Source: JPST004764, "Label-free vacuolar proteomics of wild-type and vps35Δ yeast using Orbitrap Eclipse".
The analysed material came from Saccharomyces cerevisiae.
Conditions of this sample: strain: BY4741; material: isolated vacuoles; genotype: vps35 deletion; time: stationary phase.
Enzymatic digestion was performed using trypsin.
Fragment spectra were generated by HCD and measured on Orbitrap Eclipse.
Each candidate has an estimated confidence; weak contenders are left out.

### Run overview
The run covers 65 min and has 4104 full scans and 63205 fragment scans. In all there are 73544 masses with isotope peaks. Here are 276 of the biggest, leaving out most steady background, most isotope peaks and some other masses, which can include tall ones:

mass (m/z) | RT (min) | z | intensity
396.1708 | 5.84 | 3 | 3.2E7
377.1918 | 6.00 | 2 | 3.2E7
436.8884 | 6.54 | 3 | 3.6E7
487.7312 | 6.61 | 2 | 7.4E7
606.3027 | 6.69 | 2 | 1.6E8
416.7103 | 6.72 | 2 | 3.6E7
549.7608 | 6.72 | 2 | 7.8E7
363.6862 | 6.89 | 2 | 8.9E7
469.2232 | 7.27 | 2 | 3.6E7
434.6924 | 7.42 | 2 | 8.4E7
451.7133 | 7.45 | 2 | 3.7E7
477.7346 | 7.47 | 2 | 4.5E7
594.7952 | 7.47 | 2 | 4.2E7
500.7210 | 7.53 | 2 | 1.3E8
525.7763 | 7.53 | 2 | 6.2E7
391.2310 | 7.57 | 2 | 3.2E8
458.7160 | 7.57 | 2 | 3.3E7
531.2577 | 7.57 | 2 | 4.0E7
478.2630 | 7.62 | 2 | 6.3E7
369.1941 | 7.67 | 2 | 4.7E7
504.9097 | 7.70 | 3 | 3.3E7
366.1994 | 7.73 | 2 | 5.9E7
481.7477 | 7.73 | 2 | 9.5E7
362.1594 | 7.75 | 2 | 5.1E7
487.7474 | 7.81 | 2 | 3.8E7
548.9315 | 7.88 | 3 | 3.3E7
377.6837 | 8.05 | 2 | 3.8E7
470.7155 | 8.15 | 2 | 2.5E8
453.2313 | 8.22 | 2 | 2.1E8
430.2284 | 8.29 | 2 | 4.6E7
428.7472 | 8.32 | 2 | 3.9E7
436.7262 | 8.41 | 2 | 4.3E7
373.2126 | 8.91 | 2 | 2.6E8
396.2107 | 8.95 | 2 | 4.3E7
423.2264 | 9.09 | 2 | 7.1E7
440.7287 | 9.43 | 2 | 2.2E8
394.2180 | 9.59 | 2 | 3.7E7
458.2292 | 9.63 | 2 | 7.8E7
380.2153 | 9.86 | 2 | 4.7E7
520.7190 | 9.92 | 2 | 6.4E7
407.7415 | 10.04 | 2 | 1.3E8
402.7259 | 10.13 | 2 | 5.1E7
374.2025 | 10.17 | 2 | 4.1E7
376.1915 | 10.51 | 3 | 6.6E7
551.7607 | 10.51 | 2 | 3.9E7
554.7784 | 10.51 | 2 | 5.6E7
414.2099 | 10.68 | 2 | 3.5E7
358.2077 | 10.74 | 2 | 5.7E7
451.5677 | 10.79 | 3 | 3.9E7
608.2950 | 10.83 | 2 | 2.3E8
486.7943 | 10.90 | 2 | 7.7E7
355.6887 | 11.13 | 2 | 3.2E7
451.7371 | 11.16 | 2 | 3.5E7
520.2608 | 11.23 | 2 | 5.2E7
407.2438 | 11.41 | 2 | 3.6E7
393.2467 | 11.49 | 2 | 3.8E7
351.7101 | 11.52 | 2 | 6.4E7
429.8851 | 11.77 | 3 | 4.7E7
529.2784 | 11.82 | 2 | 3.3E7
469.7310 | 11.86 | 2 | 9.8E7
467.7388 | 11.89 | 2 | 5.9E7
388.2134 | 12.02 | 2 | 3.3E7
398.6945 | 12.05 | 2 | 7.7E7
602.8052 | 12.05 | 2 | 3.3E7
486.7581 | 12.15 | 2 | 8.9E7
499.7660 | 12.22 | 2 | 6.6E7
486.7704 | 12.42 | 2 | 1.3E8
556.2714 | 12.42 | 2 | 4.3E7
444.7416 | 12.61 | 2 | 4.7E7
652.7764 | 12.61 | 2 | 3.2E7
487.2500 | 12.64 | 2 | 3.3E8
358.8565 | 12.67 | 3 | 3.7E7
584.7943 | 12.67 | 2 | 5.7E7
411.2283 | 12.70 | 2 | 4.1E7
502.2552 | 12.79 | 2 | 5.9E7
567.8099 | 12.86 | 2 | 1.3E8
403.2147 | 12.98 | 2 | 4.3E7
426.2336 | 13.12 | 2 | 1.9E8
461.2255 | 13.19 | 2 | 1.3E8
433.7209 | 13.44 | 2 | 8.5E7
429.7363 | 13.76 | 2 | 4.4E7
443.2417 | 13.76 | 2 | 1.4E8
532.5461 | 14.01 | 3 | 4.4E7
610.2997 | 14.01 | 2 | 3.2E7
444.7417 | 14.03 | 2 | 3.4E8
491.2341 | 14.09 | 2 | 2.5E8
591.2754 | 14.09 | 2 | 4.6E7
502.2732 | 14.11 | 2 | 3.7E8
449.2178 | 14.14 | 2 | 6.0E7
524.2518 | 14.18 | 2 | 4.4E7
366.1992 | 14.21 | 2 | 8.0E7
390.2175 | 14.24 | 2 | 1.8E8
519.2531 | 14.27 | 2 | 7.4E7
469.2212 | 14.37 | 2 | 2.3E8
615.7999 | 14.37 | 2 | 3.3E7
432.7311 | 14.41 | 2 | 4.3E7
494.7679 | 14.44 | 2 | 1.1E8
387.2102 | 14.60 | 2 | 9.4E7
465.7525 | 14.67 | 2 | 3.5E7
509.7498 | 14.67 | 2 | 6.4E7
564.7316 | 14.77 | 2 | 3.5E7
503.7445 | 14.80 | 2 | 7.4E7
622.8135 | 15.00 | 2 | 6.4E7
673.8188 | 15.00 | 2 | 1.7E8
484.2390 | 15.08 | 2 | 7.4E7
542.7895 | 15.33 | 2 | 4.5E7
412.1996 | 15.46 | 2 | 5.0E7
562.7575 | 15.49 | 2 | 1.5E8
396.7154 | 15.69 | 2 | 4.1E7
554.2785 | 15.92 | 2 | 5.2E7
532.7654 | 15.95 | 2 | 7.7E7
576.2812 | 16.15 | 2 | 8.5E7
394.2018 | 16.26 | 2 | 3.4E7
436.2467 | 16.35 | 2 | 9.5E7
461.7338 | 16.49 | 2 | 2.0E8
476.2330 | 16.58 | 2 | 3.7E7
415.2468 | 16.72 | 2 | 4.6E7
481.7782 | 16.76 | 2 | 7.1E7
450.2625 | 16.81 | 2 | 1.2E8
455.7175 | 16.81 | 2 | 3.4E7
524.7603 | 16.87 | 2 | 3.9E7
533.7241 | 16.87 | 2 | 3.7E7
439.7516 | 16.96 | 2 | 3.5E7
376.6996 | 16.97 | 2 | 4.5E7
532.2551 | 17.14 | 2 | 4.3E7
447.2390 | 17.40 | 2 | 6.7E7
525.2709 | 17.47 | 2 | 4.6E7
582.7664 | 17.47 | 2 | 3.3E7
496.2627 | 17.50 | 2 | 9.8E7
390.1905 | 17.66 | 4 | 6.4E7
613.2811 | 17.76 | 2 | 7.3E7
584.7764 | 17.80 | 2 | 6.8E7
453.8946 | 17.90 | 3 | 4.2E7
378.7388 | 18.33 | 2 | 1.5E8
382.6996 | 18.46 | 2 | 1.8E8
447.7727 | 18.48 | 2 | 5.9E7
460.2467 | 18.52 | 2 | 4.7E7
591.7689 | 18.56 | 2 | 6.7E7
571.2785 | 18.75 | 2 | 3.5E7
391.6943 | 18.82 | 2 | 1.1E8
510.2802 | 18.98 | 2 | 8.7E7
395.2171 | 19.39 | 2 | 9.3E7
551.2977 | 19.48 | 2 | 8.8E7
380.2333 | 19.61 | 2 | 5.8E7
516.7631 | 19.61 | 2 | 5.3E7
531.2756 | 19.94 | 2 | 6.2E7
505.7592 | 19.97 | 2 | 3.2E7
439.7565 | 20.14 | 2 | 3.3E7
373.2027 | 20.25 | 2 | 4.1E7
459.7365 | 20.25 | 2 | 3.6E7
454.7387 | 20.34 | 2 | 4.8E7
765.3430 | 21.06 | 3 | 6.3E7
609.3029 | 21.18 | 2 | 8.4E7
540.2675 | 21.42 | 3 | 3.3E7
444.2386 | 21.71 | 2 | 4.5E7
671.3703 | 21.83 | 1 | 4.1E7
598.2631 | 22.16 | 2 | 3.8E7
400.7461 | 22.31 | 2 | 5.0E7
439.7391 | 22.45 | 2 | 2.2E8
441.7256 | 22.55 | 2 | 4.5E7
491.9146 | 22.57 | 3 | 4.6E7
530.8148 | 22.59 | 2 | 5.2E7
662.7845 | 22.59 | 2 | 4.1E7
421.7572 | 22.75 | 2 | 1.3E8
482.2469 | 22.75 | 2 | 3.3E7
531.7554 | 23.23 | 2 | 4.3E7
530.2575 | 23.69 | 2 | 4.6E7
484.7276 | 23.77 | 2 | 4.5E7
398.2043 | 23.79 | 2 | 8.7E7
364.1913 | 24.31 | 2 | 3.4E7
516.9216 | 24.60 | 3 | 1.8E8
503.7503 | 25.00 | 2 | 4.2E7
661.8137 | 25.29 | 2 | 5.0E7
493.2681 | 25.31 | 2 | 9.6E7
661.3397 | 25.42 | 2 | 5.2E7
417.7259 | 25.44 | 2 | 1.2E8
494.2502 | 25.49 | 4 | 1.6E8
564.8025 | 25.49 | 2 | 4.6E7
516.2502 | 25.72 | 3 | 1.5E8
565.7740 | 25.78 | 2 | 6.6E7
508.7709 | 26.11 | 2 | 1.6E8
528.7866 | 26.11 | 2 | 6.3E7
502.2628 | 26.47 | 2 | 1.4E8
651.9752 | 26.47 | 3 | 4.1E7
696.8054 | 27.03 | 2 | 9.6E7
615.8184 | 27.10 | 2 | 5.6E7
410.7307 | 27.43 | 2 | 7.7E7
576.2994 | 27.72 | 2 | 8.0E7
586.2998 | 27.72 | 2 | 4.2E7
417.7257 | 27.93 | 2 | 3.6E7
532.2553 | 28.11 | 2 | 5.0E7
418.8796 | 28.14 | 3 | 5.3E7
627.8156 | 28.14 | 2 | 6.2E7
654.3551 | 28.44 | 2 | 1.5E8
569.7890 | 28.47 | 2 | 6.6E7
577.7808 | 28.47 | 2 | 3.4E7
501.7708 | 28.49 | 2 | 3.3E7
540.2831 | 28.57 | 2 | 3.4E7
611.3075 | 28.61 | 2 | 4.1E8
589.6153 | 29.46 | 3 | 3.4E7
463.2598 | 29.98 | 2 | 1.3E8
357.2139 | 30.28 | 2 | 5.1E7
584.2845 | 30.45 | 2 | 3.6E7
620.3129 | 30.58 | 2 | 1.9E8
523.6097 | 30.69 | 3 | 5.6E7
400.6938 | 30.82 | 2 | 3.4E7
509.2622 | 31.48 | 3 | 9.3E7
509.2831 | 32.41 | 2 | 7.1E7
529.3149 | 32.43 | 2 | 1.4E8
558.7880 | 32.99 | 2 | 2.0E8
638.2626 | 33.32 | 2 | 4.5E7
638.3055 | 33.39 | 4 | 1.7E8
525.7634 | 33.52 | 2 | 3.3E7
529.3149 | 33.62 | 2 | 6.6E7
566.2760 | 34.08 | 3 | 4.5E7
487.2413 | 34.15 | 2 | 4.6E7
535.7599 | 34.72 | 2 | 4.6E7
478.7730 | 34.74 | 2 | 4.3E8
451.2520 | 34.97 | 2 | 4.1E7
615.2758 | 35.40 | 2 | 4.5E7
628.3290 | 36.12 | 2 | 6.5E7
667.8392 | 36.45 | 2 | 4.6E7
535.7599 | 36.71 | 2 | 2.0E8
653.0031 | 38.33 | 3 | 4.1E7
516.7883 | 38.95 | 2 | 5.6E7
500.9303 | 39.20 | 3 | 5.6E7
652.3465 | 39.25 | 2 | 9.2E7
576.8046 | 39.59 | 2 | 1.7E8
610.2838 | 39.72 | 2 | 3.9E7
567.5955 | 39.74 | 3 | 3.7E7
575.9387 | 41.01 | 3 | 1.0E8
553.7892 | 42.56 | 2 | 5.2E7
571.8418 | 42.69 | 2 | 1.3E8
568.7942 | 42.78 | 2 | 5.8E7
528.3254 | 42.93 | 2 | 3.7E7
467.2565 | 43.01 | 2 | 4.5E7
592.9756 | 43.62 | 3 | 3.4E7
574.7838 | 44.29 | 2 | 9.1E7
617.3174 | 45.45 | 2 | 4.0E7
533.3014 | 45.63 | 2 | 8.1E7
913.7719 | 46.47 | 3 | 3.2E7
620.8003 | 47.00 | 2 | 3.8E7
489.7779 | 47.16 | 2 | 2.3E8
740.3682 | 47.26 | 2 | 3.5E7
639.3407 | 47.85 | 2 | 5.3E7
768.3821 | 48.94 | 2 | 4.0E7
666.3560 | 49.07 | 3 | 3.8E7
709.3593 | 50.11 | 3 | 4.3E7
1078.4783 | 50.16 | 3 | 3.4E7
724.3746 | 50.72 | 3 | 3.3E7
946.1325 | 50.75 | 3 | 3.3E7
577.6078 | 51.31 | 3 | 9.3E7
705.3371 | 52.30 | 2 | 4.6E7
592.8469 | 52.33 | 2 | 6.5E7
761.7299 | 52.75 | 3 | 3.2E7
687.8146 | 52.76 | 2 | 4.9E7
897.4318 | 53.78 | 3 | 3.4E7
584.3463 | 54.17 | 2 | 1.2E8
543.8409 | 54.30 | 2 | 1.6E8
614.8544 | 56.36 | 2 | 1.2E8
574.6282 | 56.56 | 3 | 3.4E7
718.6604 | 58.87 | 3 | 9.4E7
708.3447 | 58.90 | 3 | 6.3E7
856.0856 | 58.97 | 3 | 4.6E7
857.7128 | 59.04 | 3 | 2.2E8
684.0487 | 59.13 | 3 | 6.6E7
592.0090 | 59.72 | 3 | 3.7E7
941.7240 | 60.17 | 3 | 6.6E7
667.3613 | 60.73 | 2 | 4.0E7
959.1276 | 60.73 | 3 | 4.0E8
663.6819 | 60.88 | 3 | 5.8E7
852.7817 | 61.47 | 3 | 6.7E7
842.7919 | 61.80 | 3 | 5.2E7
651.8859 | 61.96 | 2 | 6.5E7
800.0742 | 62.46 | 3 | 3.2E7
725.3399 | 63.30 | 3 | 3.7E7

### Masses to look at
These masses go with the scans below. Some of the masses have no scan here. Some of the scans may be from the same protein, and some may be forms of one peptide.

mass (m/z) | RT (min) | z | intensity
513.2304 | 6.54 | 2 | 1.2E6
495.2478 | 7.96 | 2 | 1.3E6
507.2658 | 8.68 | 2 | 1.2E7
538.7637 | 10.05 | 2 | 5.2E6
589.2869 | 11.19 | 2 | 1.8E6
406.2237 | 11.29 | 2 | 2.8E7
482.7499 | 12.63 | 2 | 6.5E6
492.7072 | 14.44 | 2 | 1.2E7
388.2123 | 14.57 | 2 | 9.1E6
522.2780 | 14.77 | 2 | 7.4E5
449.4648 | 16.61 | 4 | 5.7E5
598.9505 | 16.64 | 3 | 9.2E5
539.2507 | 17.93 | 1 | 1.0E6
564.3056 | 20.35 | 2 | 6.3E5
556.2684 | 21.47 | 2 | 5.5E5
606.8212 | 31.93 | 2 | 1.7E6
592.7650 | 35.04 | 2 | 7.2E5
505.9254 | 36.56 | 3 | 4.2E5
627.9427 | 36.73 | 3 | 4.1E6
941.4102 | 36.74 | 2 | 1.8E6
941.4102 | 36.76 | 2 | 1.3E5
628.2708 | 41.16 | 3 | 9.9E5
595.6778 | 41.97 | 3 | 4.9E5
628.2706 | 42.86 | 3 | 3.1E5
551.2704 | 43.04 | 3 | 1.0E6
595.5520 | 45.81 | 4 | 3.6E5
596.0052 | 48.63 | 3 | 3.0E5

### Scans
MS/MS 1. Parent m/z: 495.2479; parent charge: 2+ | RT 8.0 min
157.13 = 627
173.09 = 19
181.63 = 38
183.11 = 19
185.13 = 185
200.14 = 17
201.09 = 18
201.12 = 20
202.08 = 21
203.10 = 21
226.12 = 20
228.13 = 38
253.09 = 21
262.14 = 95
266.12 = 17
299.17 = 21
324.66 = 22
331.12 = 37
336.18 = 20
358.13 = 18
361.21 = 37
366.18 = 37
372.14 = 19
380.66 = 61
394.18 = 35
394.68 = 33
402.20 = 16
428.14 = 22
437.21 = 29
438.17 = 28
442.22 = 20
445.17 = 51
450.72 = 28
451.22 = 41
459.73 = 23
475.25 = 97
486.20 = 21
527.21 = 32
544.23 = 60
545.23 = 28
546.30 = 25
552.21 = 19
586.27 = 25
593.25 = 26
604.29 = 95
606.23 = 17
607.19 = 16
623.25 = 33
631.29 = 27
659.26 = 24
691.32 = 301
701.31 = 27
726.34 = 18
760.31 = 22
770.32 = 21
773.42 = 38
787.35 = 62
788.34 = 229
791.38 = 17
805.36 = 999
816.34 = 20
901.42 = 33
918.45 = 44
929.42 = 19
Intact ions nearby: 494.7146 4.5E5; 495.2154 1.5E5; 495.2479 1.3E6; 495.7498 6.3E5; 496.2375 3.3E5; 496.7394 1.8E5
Rank 1: ALNSENVDK 99%
Ion assignments: 157.13 [a2] | 185.13 [b2] | 200.14 [int(LN-CO)] | 202.08 [int(NS)] | 228.13 [int(LN)] | 262.14 [y2] | 299.17 [b3] | 331.12 [int(NSE)] | 361.21 [y3] | 394.18 [y7-H2O^2] | 394.68 [y7-NH3^2] | 445.17 [int(NSEN)] | 450.72 [y8-H2O^2] | 451.22 [y8-NH3^2] | 459.73 [y8^2] | 475.25 [y4] | 604.29 [y5] | 691.32 [y6] | 787.35 [y7-H2O] | 788.34 [y7-NH3] | 805.36 [y7] | 901.42 [y8-NH3] | 918.45 [y8]

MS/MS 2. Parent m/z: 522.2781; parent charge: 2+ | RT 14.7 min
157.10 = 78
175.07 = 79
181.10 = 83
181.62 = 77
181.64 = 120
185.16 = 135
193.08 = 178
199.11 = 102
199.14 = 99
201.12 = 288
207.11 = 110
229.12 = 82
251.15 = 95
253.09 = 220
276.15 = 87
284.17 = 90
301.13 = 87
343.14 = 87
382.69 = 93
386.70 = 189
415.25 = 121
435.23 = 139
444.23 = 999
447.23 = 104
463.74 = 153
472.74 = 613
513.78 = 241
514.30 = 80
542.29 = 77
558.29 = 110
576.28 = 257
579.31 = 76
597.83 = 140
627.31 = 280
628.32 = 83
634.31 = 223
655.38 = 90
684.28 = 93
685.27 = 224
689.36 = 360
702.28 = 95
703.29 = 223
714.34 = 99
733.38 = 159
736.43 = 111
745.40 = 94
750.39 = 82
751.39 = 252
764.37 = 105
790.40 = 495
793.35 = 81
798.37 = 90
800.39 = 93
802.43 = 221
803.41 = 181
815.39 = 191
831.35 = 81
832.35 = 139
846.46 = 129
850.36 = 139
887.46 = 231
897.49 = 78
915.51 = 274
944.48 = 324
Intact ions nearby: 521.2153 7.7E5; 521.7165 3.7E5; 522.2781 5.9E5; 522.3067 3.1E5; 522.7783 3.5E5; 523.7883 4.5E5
Rank 1: VGPTIEYHK 99%
Ion assignments: 157.10 [b2] | 284.17 [y2] | 386.70 [y6-H2O^2] | 435.23 [y7-H2O^2] | 444.23 [y7^2] | 447.23 [y3] | 463.74 [y8-H2O^2] | 472.74 [y8^2] | 576.28 [y4] | 579.31 [b6-H2O] | 689.36 [y5] | 790.40 [y6] | 887.46 [y7] | 944.48 [y8]

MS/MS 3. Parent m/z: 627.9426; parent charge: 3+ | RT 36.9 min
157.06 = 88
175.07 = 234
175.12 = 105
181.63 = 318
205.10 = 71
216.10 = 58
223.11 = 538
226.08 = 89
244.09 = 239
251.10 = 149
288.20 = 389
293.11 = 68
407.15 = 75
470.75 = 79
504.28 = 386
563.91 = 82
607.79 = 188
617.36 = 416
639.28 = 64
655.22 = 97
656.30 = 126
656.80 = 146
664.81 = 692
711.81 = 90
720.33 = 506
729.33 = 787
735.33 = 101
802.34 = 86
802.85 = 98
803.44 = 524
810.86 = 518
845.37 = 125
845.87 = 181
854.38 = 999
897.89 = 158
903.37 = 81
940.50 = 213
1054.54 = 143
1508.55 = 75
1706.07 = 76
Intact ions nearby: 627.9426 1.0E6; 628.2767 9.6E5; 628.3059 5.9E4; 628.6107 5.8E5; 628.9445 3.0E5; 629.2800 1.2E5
Rank 1: SSSYENC(+57.02)NHWLSELR 99%
Ion assignments: 157.06 [b2-H2O] | 175.07 [b2] | 175.12 [y1] | 223.11 [int(SY-CO)] | 244.09 [b3-H2O] | 251.10 [int(SY)] | 288.20 [y2] | 293.11 [int(YE)] | 407.15 [b4-H2O] | 470.75 [y7^2] | 504.28 [y4] | 607.79 [y9^2] | 617.36 [y5] | 656.30 [y10-NH3^2] | 656.80 [y10-NH3^2 13C] | 664.81 [y10^2] | 720.33 [y11-H2O^2] | 729.33 [y11^2] | 803.44 [y6] | 810.86 [y12^2] | 845.37 [y13-H2O^2] | 845.87 [y13-NH3^2] | 854.38 [y13^2] | 897.89 [y14^2] | 940.50 [y7] | 1054.54 [y8]

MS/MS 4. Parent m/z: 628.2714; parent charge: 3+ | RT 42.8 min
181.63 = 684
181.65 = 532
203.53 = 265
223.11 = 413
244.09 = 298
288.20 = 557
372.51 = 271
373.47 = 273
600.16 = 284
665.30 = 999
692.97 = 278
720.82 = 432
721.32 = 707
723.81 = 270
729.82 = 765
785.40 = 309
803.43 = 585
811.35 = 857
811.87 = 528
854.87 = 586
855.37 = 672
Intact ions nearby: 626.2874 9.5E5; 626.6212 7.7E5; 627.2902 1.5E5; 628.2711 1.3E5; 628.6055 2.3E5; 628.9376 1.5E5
Rank 1: SSSYEN(+0.98)C(+57.02)NHWLSELR 50%; or SSSYENC(+57.02)N(+0.98)HWLSELR 40%
The site of the modification is ambiguous.
Ion assignments (first sequence): 244.09 [b3-H2O] | 288.20 [y2] | 665.30 [y10^2] | 720.82 [y11-H2O^2] | 721.32 [y11-H2O^2 13C] | 729.82 [y11^2] | 803.43 [y6] | 811.35 [y12^2] | 854.87 [y13^2] | 855.37 [y13^2 13C]

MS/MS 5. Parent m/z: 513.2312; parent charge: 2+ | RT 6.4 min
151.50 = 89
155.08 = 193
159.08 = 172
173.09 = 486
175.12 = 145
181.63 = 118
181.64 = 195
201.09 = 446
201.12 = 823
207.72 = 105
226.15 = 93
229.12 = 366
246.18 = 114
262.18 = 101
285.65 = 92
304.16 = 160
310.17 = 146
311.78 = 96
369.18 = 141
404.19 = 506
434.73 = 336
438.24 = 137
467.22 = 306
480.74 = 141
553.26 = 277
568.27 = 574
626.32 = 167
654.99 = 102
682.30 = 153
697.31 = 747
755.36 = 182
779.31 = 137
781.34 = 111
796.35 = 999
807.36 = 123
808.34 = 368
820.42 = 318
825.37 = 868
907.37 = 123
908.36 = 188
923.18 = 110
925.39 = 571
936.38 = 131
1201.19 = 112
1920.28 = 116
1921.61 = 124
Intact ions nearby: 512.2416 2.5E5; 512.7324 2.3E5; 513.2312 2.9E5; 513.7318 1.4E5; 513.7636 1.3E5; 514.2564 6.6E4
Rank 1: AEQETYER 99%
Ion assignments: 173.09 [a2] | 175.12 [y1] | 201.09 [b2] | 304.16 [y2] | 404.19 [y6-H2O^2] | 467.22 [y3] | 568.27 [y4] | 697.31 [y5] | 807.36 [y6-H2O] | 808.34 [y6-NH3] | 825.37 [y6]

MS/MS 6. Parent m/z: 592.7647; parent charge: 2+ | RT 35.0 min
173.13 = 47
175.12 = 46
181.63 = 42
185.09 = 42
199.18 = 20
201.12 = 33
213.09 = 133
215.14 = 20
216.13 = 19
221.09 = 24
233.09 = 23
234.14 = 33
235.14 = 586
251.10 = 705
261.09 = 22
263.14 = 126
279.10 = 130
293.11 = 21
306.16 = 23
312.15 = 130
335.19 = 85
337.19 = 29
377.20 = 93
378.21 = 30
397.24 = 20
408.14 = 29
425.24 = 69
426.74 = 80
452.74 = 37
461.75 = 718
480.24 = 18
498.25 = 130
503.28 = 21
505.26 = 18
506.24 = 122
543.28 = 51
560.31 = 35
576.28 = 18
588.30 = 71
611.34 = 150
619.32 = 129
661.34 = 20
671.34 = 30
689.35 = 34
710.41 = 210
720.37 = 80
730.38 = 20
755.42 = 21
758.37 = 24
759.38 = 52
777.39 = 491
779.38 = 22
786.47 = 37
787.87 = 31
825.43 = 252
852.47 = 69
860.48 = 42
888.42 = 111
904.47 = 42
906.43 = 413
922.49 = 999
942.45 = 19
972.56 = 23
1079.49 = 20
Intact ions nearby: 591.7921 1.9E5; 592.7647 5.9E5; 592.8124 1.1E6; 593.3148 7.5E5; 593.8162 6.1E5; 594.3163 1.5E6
Rank 1: DYEGTLEAMR 99%
Ion assignments: 175.12 [y1] | 251.10 [a2] | 261.09 [b2-H2O] | 279.10 [b2] | 306.16 [y2] | 377.20 [y3] | 408.14 [b3] | 506.24 [y4] | 619.32 [y5] | 720.37 [y6] | 759.38 [y7-H2O] | 777.39 [y7] | 888.42 [y8-H2O] | 906.43 [y8]

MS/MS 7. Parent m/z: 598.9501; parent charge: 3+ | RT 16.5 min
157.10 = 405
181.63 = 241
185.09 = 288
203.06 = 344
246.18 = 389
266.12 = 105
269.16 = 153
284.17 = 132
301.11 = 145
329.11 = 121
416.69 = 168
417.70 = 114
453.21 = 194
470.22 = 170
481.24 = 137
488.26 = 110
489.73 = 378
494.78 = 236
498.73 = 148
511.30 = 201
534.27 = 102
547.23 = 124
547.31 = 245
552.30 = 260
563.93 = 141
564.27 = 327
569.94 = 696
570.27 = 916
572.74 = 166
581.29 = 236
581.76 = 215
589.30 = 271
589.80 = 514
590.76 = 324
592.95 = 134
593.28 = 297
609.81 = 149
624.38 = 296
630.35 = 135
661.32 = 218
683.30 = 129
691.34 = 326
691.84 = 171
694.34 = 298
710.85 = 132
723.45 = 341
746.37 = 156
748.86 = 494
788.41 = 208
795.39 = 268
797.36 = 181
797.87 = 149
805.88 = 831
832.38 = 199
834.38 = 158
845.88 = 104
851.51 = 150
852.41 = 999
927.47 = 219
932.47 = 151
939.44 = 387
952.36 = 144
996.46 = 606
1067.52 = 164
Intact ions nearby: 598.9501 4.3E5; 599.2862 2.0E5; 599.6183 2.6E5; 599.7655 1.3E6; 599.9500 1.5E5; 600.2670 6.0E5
Rank 1: SPNDYDDHQVLHQVK 99%
Ion assignments: 157.10 [a2] | 185.09 [b2] | 246.18 [y2] | 494.78 [y8^2] | 511.30 [y4] | 552.30 [y9^2] | 569.94 [y14^3] | 570.27 [y14^3 13C] | 609.81 [y10^2] | 624.38 [y5] | 691.34 [y11^2] | 723.45 [y6] | 748.86 [y12^2] | 805.88 [y13^2] | 851.51 [y7]

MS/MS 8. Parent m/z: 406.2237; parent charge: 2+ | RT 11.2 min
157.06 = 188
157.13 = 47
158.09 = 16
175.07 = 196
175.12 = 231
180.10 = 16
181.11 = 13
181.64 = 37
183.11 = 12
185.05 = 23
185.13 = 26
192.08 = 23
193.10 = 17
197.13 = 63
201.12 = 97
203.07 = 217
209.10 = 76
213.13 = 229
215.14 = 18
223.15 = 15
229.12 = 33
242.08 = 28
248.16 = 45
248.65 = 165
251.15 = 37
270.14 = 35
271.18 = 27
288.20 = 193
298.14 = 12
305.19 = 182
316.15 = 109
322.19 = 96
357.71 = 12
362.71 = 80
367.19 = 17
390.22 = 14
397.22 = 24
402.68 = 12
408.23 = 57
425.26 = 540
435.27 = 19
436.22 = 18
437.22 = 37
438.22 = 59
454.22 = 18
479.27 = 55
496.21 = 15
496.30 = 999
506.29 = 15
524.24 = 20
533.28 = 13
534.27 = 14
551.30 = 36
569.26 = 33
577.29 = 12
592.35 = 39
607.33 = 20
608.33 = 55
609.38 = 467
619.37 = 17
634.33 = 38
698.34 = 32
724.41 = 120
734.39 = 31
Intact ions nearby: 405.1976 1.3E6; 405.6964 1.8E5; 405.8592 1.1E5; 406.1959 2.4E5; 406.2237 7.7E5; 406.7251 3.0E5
Rank 1: SDLAHLR 99%
Ion assignments: 157.13 [int(LA-CO)] | 158.09 [y1-NH3] | 175.07 [a2] | 175.12 [y1] | 181.11 [int(AH-CO)] | 185.05 [b2-H2O] | 185.13 [int(LA)] | 201.12 [int(DL-CO)] | 203.07 [b2] | 209.10 [int(AH)] | 223.15 [int(HL-CO)] | 229.12 [int(DL)] | 248.65 [y4^2] | 251.15 [int(HL)] | 271.18 [y2-NH3] | 288.20 [y2] | 298.14 [b3-H2O] | 305.19 [y5^2] | 316.15 [b3] | 322.19 [int(LAH)] | 362.71 [y6^2] | 397.22 [precursor-H2O^2] | 408.23 [y3-NH3] | 425.26 [y3] | 435.27 [int(LAHL)] | 479.27 [y4-NH3] | 496.30 [y4] | 524.24 [b5] | 592.35 [y5-NH3] | 609.38 [y5] | 724.41 [y6]

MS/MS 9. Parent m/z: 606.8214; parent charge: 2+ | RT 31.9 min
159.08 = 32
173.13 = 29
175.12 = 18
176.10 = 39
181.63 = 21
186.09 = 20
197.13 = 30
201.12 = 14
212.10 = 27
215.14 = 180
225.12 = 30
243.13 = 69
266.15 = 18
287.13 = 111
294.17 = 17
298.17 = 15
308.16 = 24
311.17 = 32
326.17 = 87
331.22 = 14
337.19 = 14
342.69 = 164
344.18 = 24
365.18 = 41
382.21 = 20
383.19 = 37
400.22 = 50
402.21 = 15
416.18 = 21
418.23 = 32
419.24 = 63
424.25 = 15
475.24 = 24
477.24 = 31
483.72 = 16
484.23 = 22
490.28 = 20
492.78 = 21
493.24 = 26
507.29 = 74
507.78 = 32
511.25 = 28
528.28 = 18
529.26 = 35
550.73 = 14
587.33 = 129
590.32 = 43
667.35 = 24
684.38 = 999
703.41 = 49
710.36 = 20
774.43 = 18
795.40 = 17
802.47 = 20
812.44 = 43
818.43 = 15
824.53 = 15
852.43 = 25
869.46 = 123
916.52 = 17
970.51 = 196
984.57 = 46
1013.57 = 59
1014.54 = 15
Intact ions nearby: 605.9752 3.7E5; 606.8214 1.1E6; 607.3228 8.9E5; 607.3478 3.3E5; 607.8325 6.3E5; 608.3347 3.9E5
Rank 1: ELTGQPPAPFR 99%
Ion assignments: 159.08 [int(TG)] | 175.12 [y1] | 186.09 [int(GQ)] | 215.14 [a2] | 225.12 [b2-H2O] | 243.13 [b2] | 266.15 [int(PPA)] | 287.13 [int(TGQ)] | 294.17 [y5^2] | 326.17 [b3-H2O] | 342.69 [y6^2] | 344.18 [b3] | 383.19 [b4-H2O] | 400.22 [int(LTGQ)] | 402.21 [y3-NH3] | 419.24 [y3] | 477.24 [y9-NH3^2] | 490.28 [y4] | 511.25 [b5-H2O] | 529.26 [b5] | 587.33 [y5] | 667.35 [y6-NH3] | 684.38 [y6] | 812.44 [y7] | 852.43 [y8-NH3] | 869.46 [y8] | 970.51 [y9]
Looks chimeric with: TVPNVIIGGTSR (2+, m/z 607.35): 201.12 [b2] | 298.17 [b3] | 590.32 [y6] | 703.41 [y7] | 802.47 [y8] | 916.52 [y9] | 1013.57 [y10]

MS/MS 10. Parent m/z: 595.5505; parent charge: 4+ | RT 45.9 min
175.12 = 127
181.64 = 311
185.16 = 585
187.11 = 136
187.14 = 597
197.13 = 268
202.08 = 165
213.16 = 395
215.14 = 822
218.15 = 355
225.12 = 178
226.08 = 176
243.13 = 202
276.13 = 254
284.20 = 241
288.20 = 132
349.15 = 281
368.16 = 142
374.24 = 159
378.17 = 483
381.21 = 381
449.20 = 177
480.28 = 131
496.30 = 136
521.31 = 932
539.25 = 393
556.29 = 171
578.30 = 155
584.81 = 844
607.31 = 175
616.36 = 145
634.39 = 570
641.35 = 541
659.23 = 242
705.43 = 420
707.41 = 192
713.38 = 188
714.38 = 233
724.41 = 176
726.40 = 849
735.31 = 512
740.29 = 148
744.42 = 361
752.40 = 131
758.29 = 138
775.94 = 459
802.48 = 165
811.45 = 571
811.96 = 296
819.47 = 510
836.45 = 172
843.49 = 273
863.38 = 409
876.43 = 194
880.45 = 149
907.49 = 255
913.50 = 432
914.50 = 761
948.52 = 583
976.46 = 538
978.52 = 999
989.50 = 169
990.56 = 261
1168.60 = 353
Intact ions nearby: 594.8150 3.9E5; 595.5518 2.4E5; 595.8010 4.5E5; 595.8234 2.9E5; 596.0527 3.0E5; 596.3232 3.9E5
Compared with scan 8, this peptide measures about 1567.74 Da heavier. The peaks in common include scan 8's y1, y2, y4 and y6.
Rank 1: ENADDNVAVGLIGNK(+58.01)SDLAHLR 70%
Ion assignments: 175.12 [y1] | 226.08 [b2-H2O] | 284.20 [int(GLI)] | 288.20 [y2] | 496.30 [y4] | 556.29 [y9^2] | 584.81 [y10^2] | 641.35 [y11^2] | 659.23 [b6] | 724.41 [y6] | 726.40 [y13^2] | 740.29 [b7-H2O] | 758.29 [b7] | 775.94 [y14^2] | 811.45 [y7] | 1168.60 [y10]

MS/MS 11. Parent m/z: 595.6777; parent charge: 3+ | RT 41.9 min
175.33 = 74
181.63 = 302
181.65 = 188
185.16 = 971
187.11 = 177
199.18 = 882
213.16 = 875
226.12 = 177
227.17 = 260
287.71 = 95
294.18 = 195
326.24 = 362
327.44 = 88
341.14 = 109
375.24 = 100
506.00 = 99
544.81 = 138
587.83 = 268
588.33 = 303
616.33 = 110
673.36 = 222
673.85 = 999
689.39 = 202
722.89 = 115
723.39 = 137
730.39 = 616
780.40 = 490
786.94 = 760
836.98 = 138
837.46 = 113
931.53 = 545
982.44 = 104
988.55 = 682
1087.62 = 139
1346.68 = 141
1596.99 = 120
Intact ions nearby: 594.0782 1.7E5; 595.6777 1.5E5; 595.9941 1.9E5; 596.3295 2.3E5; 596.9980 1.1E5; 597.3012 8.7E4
Rank 1: IVLIGDSGVGK(+57.02)SNLLSR 75%
Ion assignments: 185.16 [a2] | 199.18 [int(LI-CO)] | 213.16 [b2] | 227.17 [int(LI)] | 326.24 [b3] | 375.24 [y3] | 587.83 [y11^2] | 588.33 [y11^2 13C] | 673.85 [y13^2] | 689.39 [y6] | 730.39 [y14^2] | 786.94 [y15^2] | 931.53 [y8] | 1087.62 [y10]

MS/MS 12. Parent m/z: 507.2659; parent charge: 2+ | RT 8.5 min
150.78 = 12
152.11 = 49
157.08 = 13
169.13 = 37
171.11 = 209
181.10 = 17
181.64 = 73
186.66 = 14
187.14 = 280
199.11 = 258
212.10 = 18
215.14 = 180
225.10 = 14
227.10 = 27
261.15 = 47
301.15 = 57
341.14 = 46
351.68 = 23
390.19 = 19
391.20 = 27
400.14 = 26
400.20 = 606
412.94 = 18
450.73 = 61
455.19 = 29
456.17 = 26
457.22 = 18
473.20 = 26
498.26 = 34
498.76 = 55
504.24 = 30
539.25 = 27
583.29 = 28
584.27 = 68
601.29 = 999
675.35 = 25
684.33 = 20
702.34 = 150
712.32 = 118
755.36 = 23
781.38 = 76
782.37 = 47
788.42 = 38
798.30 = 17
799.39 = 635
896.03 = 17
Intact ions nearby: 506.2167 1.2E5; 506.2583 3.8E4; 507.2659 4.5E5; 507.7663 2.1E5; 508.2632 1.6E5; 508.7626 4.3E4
Rank 1: LTPTPNENK 99%
Ion assignments: 171.11 [int(TP-CO)] | 181.10 [int(TP-H2O)] | 187.14 [a2] | 199.11 [int(TP)] | 212.10 [int(PN)] | 215.14 [b2] | 261.15 [y2] | 301.15 [y5^2] | 341.14 [int(PNE)] | 351.68 [y6^2] | 390.19 [y3] | 391.20 [y7-H2O^2] | 400.20 [y7^2] | 450.73 [y8^2] | 455.19 [int(PNEN)] | 498.26 [precursor-H2O^2] | 498.76 [precursor-NH3^2] | 504.24 [y4] | 539.25 [int(PTPNE)] | 583.29 [y5-H2O] | 584.27 [y5-NH3] | 601.29 [y5] | 684.33 [y6-H2O] | 702.34 [y6] | 781.38 [y7-H2O] | 782.37 [y7-NH3] | 799.39 [y7]

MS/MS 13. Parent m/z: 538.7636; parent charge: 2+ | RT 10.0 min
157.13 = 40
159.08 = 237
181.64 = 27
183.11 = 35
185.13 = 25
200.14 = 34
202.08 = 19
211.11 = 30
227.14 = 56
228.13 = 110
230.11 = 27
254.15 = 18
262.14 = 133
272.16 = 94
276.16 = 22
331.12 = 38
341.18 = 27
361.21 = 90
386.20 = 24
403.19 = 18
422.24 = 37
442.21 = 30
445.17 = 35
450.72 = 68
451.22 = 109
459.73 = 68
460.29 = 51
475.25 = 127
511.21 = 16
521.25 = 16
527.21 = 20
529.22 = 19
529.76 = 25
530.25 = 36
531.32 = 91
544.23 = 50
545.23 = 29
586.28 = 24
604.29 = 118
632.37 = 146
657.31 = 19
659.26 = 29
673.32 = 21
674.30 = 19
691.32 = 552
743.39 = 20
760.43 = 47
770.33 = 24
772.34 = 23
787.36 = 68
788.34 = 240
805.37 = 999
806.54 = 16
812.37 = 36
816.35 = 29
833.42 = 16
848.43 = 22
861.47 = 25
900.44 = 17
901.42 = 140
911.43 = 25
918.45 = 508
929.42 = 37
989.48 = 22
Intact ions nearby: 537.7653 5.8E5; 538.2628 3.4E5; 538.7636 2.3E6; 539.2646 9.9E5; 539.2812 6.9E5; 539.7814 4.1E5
Relative to scan 1, the neutral mass is about 87.03 Da heavier. The peaks in common include that scan's y2, y4, y5, y6, y7, y8 and y8^2. Shifted by that mass: scan 1's b2 to 272.16 (b3 here), b3 to 386.20 (b4 here).
Rank 1: SALNSENVDK 99%
Ion assignments: 157.13 [int(AL-CO)] | 159.08 [b2] | 185.13 [int(AL)] | 200.14 [int(LN-CO)] | 202.08 [int(NS)] | 228.13 [int(LN)] | 254.15 [b3-H2O] | 262.14 [y2] | 272.16 [b3] | 331.12 [int(NSE)] | 386.20 [b4] | 403.19 [y7^2] | 445.17 [int(NSEN)] | 450.72 [y8-H2O^2] | 451.22 [y8-NH3^2] | 459.73 [y8^2] | 475.25 [y4] | 529.76 [precursor-H2O^2] | 530.25 [precursor-NH3^2] | 586.28 [y5-H2O] | 604.29 [y5] | 673.32 [y6-H2O] | 691.32 [y6] | 787.36 [y7-H2O] | 788.34 [y7-NH3] | 805.37 [y7] | 900.44 [y8-H2O] | 901.42 [y8-NH3] | 918.45 [y8] | 989.48 [y9]

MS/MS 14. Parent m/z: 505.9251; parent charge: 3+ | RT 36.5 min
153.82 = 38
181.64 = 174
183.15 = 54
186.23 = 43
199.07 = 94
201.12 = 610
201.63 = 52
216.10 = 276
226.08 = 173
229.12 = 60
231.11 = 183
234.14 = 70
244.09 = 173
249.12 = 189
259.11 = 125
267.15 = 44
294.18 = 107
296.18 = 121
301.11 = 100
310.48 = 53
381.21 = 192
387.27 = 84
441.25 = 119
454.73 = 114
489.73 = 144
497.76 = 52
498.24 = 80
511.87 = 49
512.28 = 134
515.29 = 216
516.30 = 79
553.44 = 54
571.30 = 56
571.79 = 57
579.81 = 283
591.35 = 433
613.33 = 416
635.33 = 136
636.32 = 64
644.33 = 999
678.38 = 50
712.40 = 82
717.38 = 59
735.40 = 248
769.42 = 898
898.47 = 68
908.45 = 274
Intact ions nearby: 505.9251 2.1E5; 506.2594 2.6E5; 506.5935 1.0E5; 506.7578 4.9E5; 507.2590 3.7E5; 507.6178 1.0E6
Rank 1: DLEEERDLELVR 90%
Ion assignments: 201.12 [a2] | 229.12 [b2] | 387.27 [y3] | 515.29 [y8^2] | 579.81 [y9^2] | 635.33 [y10-H2O^2] | 644.33 [y10^2]
Looks chimeric with: NEGVTAFFK (2+, m/z 506.76): 244.09 [b2] | 294.18 [y2] | 301.11 [b3] | 441.25 [y3] | 512.28 [y4] | 613.33 [y5] | 712.40 [y6] | 769.42 [y7] | 898.47 [y8]

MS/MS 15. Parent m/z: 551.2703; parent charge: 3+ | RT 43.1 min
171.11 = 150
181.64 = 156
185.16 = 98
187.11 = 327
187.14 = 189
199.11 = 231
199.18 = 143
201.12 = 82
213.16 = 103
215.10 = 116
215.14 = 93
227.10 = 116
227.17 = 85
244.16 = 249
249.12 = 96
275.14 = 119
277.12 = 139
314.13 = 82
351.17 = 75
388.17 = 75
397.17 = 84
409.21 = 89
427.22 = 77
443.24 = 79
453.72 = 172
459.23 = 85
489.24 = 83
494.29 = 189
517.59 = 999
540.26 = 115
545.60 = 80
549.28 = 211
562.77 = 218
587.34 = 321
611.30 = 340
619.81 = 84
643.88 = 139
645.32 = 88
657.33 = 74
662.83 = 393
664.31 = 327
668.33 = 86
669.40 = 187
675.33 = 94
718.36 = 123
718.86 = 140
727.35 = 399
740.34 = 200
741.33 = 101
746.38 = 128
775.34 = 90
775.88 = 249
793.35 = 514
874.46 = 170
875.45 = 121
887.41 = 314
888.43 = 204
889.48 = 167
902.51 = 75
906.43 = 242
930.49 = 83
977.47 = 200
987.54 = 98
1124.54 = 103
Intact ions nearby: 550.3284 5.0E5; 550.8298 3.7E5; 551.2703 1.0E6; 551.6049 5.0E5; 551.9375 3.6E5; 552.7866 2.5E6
Rank 1: TPESLFALEDMRDK 99%
Ion assignments: 171.11 [a2] | 199.11 [b2] | 201.12 [int(SL)] | 227.10 [int(PE)] | 275.14 [y4^2] | 314.13 [int(PES)] | 388.17 [y6-H2O^2] | 397.17 [y6^2] | 427.22 [int(PESL)] | 453.72 [y7^2] | 489.24 [y8^2] | 517.59 [y13^3] | 549.28 [y4] | 562.77 [y9^2] | 657.33 [b6-H2O] | 662.83 [y11^2] | 664.31 [y5] | 675.33 [b6] | 727.35 [y12^2] | 775.34 [y6-H2O] | 775.88 [y13^2] | 793.35 [y6] | 906.43 [y7] | 977.47 [y8] | 1124.54 [y9]

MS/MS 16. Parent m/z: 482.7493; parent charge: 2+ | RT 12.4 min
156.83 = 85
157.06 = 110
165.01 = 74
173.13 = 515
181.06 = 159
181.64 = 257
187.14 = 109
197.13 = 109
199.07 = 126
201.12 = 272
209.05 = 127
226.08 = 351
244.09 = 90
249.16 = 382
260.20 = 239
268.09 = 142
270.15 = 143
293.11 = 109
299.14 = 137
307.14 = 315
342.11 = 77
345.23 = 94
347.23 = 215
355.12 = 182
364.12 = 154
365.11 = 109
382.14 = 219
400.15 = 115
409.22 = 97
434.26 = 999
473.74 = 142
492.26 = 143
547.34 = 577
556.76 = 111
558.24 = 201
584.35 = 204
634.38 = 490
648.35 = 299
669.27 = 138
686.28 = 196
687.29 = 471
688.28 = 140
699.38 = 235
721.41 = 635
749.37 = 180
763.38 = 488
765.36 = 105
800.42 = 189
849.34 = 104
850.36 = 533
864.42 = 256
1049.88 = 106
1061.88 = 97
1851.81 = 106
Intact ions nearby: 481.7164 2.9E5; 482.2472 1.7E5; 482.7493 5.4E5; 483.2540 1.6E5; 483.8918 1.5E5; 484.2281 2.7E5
Rank 1: ENSSLSSIK 99%
Ion assignments: 226.08 [b2-H2O] | 244.09 [b2] | 260.20 [y2] | 347.23 [y3] | 400.15 [b4-H2O] | 409.22 [y8-H2O^2] | 434.26 [y4] | 473.74 [precursor-H2O^2] | 547.34 [y5] | 634.38 [y6] | 687.29 [b7-H2O] | 688.28 [b7-NH3] | 721.41 [y7]

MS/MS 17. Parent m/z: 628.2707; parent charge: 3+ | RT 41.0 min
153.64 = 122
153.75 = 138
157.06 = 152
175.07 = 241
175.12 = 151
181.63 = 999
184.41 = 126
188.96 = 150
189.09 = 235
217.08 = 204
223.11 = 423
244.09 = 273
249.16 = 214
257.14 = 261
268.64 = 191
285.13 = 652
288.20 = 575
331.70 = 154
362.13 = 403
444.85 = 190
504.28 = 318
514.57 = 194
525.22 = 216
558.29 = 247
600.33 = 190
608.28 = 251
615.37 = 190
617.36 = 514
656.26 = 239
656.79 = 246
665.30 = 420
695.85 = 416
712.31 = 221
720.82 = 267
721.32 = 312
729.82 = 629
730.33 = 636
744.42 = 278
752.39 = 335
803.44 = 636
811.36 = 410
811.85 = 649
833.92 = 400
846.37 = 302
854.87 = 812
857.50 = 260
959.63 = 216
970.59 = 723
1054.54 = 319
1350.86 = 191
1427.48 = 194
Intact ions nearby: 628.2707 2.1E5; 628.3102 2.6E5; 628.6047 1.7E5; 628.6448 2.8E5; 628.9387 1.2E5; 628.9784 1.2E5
Compared with scan 3, this peptide measures about 0.98 Da heavier. Shared peaks include scan 3's b2, y1, y2, y4, y5, y6 and y8. Shifted by that mass, divided by the ion's charge: scan 3's y10^2 to 665.30, y11^2 to 729.82, y12^2 to 811.36, y13^2 to 854.87.
Rank 1: SSSYEN(+0.98)C(+57.02)NHWLSELR 55%; or SSSYENC(+57.02)N(+0.98)HWLSELR 40%
The site of the modification is ambiguous.
Ion assignments (first sequence): 157.06 [b2-H2O] | 175.07 [b2] | 175.12 [y1] | 244.09 [b3-H2O] | 288.20 [y2] | 504.28 [y4] | 600.33 [y5-NH3] | 617.36 [y5] | 656.79 [y10-NH3^2] | 665.30 [y10^2] | 720.82 [y11-H2O^2] | 721.32 [y11-H2O^2 13C] | 729.82 [y11^2] | 730.33 [y11^2 13C] | 803.44 [y6] | 811.36 [y12^2] | 811.85 [y12^2 13C] | 846.37 [y13-NH3^2] | 854.87 [y13^2] | 1054.54 [y8]

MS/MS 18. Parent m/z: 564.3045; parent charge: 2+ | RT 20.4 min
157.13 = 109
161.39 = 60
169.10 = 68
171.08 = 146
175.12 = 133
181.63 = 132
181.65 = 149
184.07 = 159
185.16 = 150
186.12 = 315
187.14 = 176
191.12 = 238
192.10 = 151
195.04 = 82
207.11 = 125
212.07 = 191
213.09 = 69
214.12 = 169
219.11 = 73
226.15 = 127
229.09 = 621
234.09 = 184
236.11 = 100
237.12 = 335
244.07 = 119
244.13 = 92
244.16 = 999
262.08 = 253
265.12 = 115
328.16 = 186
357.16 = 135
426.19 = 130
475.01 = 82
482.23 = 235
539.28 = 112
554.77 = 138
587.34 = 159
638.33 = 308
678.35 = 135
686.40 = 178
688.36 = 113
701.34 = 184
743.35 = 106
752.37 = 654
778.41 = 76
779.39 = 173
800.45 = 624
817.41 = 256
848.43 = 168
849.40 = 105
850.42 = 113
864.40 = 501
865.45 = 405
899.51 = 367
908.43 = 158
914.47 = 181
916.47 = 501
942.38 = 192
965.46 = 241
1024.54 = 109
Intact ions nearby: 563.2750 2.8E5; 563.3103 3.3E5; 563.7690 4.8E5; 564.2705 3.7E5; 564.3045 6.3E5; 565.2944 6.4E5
Rank 1: NNVNVETIPK 99%
Ion assignments: 212.07 [b2-NH3] | 226.15 [y2-H2O] | 229.09 [b2] | 244.16 [y2] | 328.16 [b3] | 587.34 [y5] | 686.40 [y6] | 800.45 [y7] | 899.51 [y8]
Looks chimeric with: C(+57.02)TINGVSYGR (2+, m/z 563.77): 175.12 [y1] | 262.08 [b2] | 482.23 [y4] | 638.33 [y6] | 752.37 [y7] | 865.45 [y8]

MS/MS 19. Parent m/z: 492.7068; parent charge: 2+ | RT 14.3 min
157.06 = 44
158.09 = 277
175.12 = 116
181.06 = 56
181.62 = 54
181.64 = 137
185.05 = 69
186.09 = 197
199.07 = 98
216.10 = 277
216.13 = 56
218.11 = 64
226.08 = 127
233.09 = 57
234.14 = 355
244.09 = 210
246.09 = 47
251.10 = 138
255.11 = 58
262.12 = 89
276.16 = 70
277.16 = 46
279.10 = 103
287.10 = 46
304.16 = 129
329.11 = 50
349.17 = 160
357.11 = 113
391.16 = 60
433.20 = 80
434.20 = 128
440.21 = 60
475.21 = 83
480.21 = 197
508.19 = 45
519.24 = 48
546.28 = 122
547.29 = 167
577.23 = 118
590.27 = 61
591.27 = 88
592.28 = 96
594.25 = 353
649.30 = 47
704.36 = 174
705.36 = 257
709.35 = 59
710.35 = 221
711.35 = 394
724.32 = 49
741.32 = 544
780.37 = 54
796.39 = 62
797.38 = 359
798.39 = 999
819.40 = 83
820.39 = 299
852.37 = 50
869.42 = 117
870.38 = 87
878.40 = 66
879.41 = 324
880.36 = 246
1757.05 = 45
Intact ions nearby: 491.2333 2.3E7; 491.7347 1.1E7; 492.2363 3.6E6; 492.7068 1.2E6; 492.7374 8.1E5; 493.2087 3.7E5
Rank 1: NEFNMDSK 99%
Ion assignments: 216.10 [a2] | 216.13 [y2-H2O] | 226.08 [b2-H2O] | 234.14 [y2] | 244.09 [b2] | 349.17 [y3] | 391.16 [b3] | 480.21 [y4] | 508.19 [int(FNMD)] | 577.23 [y5-NH3] | 594.25 [y5] | 741.32 [y6]

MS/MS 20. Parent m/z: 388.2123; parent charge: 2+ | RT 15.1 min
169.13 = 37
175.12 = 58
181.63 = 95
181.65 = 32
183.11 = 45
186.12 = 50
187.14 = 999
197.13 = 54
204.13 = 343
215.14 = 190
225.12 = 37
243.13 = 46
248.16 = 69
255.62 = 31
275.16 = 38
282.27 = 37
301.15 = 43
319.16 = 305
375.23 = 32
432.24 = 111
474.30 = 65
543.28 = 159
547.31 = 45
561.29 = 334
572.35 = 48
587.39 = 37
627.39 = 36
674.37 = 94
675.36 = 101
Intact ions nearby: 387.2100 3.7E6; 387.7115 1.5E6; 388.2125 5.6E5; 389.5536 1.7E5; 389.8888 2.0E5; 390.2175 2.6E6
Rank 1: TLEIDGK 99%
Ion assignments: 186.12 [y2-H2O] | 187.14 [a2] | 197.13 [b2-H2O] | 204.13 [y2] | 215.14 [b2] | 225.12 [int(LE-H2O)] | 243.13 [int(LE)] | 301.15 [y3-H2O] | 319.16 [y3] | 432.24 [y4] | 543.28 [y5-H2O] | 561.29 [y5] | 674.37 [y6]

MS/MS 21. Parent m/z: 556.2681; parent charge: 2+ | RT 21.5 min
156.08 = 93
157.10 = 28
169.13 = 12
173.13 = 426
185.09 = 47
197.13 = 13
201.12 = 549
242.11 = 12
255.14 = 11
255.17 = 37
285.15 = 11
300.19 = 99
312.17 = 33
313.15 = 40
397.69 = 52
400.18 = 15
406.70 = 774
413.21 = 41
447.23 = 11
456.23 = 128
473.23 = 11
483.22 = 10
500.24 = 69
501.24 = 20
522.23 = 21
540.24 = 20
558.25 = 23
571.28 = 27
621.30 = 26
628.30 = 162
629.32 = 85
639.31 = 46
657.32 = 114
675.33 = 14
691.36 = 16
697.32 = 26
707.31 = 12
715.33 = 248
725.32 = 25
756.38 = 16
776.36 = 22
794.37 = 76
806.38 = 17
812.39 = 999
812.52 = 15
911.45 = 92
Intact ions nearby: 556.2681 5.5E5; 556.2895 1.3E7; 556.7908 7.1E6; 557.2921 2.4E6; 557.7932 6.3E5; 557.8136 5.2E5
Rank 1: GTFDGVTDATK 60%
Ion assignments: 691.36 [y7] | 806.38 [y8]

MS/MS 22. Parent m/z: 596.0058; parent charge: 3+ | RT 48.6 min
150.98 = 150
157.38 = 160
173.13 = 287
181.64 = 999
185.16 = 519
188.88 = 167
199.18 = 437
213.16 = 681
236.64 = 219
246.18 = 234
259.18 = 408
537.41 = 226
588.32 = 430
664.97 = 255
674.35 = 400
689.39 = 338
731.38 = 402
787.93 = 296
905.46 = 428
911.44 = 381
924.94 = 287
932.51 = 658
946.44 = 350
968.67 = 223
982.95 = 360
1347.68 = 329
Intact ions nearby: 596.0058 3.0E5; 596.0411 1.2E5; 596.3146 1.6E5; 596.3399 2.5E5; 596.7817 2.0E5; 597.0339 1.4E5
Rank 1: IVLIGDSGVGK(+58.01)SNLLSR 40%
Ion assignments: 185.16 [a2] | 213.16 [b2] | 588.32 [y11^2] | 674.35 [y13^2] | 689.39 [y6] | 932.51 [y8] | 1347.68 [y13]

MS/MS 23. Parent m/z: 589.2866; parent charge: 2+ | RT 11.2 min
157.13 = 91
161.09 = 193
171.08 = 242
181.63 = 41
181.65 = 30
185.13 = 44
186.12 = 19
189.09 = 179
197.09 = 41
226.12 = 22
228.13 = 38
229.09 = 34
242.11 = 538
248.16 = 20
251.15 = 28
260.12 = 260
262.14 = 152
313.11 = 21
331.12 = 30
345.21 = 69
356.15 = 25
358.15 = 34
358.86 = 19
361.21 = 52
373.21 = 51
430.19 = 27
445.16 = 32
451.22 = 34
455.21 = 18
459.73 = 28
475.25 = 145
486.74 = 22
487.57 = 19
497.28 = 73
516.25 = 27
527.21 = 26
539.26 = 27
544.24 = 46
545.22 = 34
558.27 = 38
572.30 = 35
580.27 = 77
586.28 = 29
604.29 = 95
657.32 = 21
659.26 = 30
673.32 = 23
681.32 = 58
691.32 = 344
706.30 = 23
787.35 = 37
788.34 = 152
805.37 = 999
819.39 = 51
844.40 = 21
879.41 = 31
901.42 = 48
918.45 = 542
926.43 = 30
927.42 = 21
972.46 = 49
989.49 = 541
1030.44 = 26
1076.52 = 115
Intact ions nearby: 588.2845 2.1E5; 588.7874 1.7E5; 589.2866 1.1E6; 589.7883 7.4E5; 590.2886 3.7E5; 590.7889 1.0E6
Relative to scan 13, this peptide measures about 101.05 Da heavier. Shared peaks include scan 13's y2, y4, y5, y6, y7, y8, y8^2 and y9. Moved by the same mass: scan 13's b2 to 260.12 (b3 here), b3 to 373.21 (b4 here).
Rank 1: TSALNSENVDK 99%
Ion assignments: 157.13 [int(AL-CO)] | 161.09 [a2] | 171.08 [b2-H2O] | 185.13 [int(AL)] | 189.09 [b2] | 228.13 [int(LN)] | 242.11 [b3-H2O] | 260.12 [b3] | 262.14 [y2] | 313.11 [int(NSE-H2O)] | 331.12 [int(NSE)] | 345.21 [a4] | 361.21 [y3] | 373.21 [b4] | 430.19 [int(SENV)] | 445.16 [int(NSEN)] | 459.73 [y8^2] | 475.25 [y4] | 486.74 [y9-NH3^2] | 586.28 [y5-H2O] | 604.29 [y5] | 673.32 [y6-H2O] | 691.32 [y6] | 787.35 [y7-H2O] | 788.34 [y7-NH3] | 805.37 [y7] | 901.42 [y8-NH3] | 918.45 [y8] | 972.46 [y9-NH3] | 989.49 [y9] | 1076.52 [y10]

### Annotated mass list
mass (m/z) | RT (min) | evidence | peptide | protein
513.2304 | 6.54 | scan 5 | AEQETYER | MYO3
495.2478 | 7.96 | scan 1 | ALNSENVDK | YPT31
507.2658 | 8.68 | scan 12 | LTPTPNENK | YPT31
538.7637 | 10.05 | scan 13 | SALNSENVDK | YPT31
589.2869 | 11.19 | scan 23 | TSALNSENVDK | YPT31
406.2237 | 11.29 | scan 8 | SDLAHLR | YPT31 (or a close relative)
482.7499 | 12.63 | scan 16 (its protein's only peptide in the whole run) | ENSSLSSIK | HPC2 (rests on one peptide)
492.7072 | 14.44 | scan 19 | NEFNMDSK | YPT31
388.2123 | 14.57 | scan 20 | TLEIDGK | YPT31
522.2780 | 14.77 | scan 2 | VGPTIEYHK | MYO3
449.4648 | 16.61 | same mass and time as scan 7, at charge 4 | SPNDYDDHQVLHQVK | MYO3
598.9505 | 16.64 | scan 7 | SPNDYDDHQVLHQVK | MYO3
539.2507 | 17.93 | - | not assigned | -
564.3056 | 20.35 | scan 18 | NNVNVETIPK | LAM4
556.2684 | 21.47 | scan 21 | GTFDGVTDATK (uncertain) | LAM4, if the peptide is right
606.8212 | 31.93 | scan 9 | ELTGQPPAPFR | SDS3
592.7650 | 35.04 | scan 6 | DYEGTLEAMR | MYO3
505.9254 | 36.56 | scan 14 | DLEEERDLELVR | SDS3
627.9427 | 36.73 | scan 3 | SSSYENC(+57.02)NHWLSELR | YPT31
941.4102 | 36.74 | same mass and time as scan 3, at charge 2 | SSSYENC(+57.02)NHWLSELR | YPT31
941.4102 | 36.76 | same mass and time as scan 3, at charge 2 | SSSYENC(+57.02)NHWLSELR | YPT31
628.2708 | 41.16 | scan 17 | SSSYEN(+0.98)C(+57.02)NHWLSELR (site uncertain) | YPT31
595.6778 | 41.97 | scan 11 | IVLIGDSGVGK(+57.02)SNLLSR (uncertain) | YPT31 (or a close relative), if the peptide is right
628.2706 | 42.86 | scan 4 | SSSYEN(+0.98)C(+57.02)NHWLSELR (site uncertain) | YPT31
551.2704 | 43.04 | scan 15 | TPESLFALEDMRDK | MYO3
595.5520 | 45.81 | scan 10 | ENADDNVAVGLIGNK(+58.01)SDLAHLR (uncertain) | YPT31 (or a close relative), if the peptide is right
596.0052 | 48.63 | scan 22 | IVLIGDSGVGK(+58.01)SNLLSR (only a guess) | YPT31 (or a close relative), if the peptide is right

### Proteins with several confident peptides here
- Scans 1, 3, 4, 8, 12, 13, 17, 19, 20 and 23: 8 peptides of GTP-binding protein YPT31/YPT8 (YPT31, P38555). These scans cover residues 36-43, 54-60, 98-112, 128-134, 155-165 and 207-215 of its 223 residues. 1 of the peptides could also come from a close relative. Scans 10, 11 and 22 may belong here too.
- Scans 2, 5, 6, 7 and 15: 5 peptides of Myosin-3 (MYO3, P36006). These scans cover residues 272-281, 444-451, 613-627, 703-716 and 917-925 of its 1272 residues.
- Scans 9 and 14: 2 peptides of Transcriptional regulatory protein SDS3 (SDS3, P40505). These scans cover residues 68-79 and 313-323 of its 327 residues.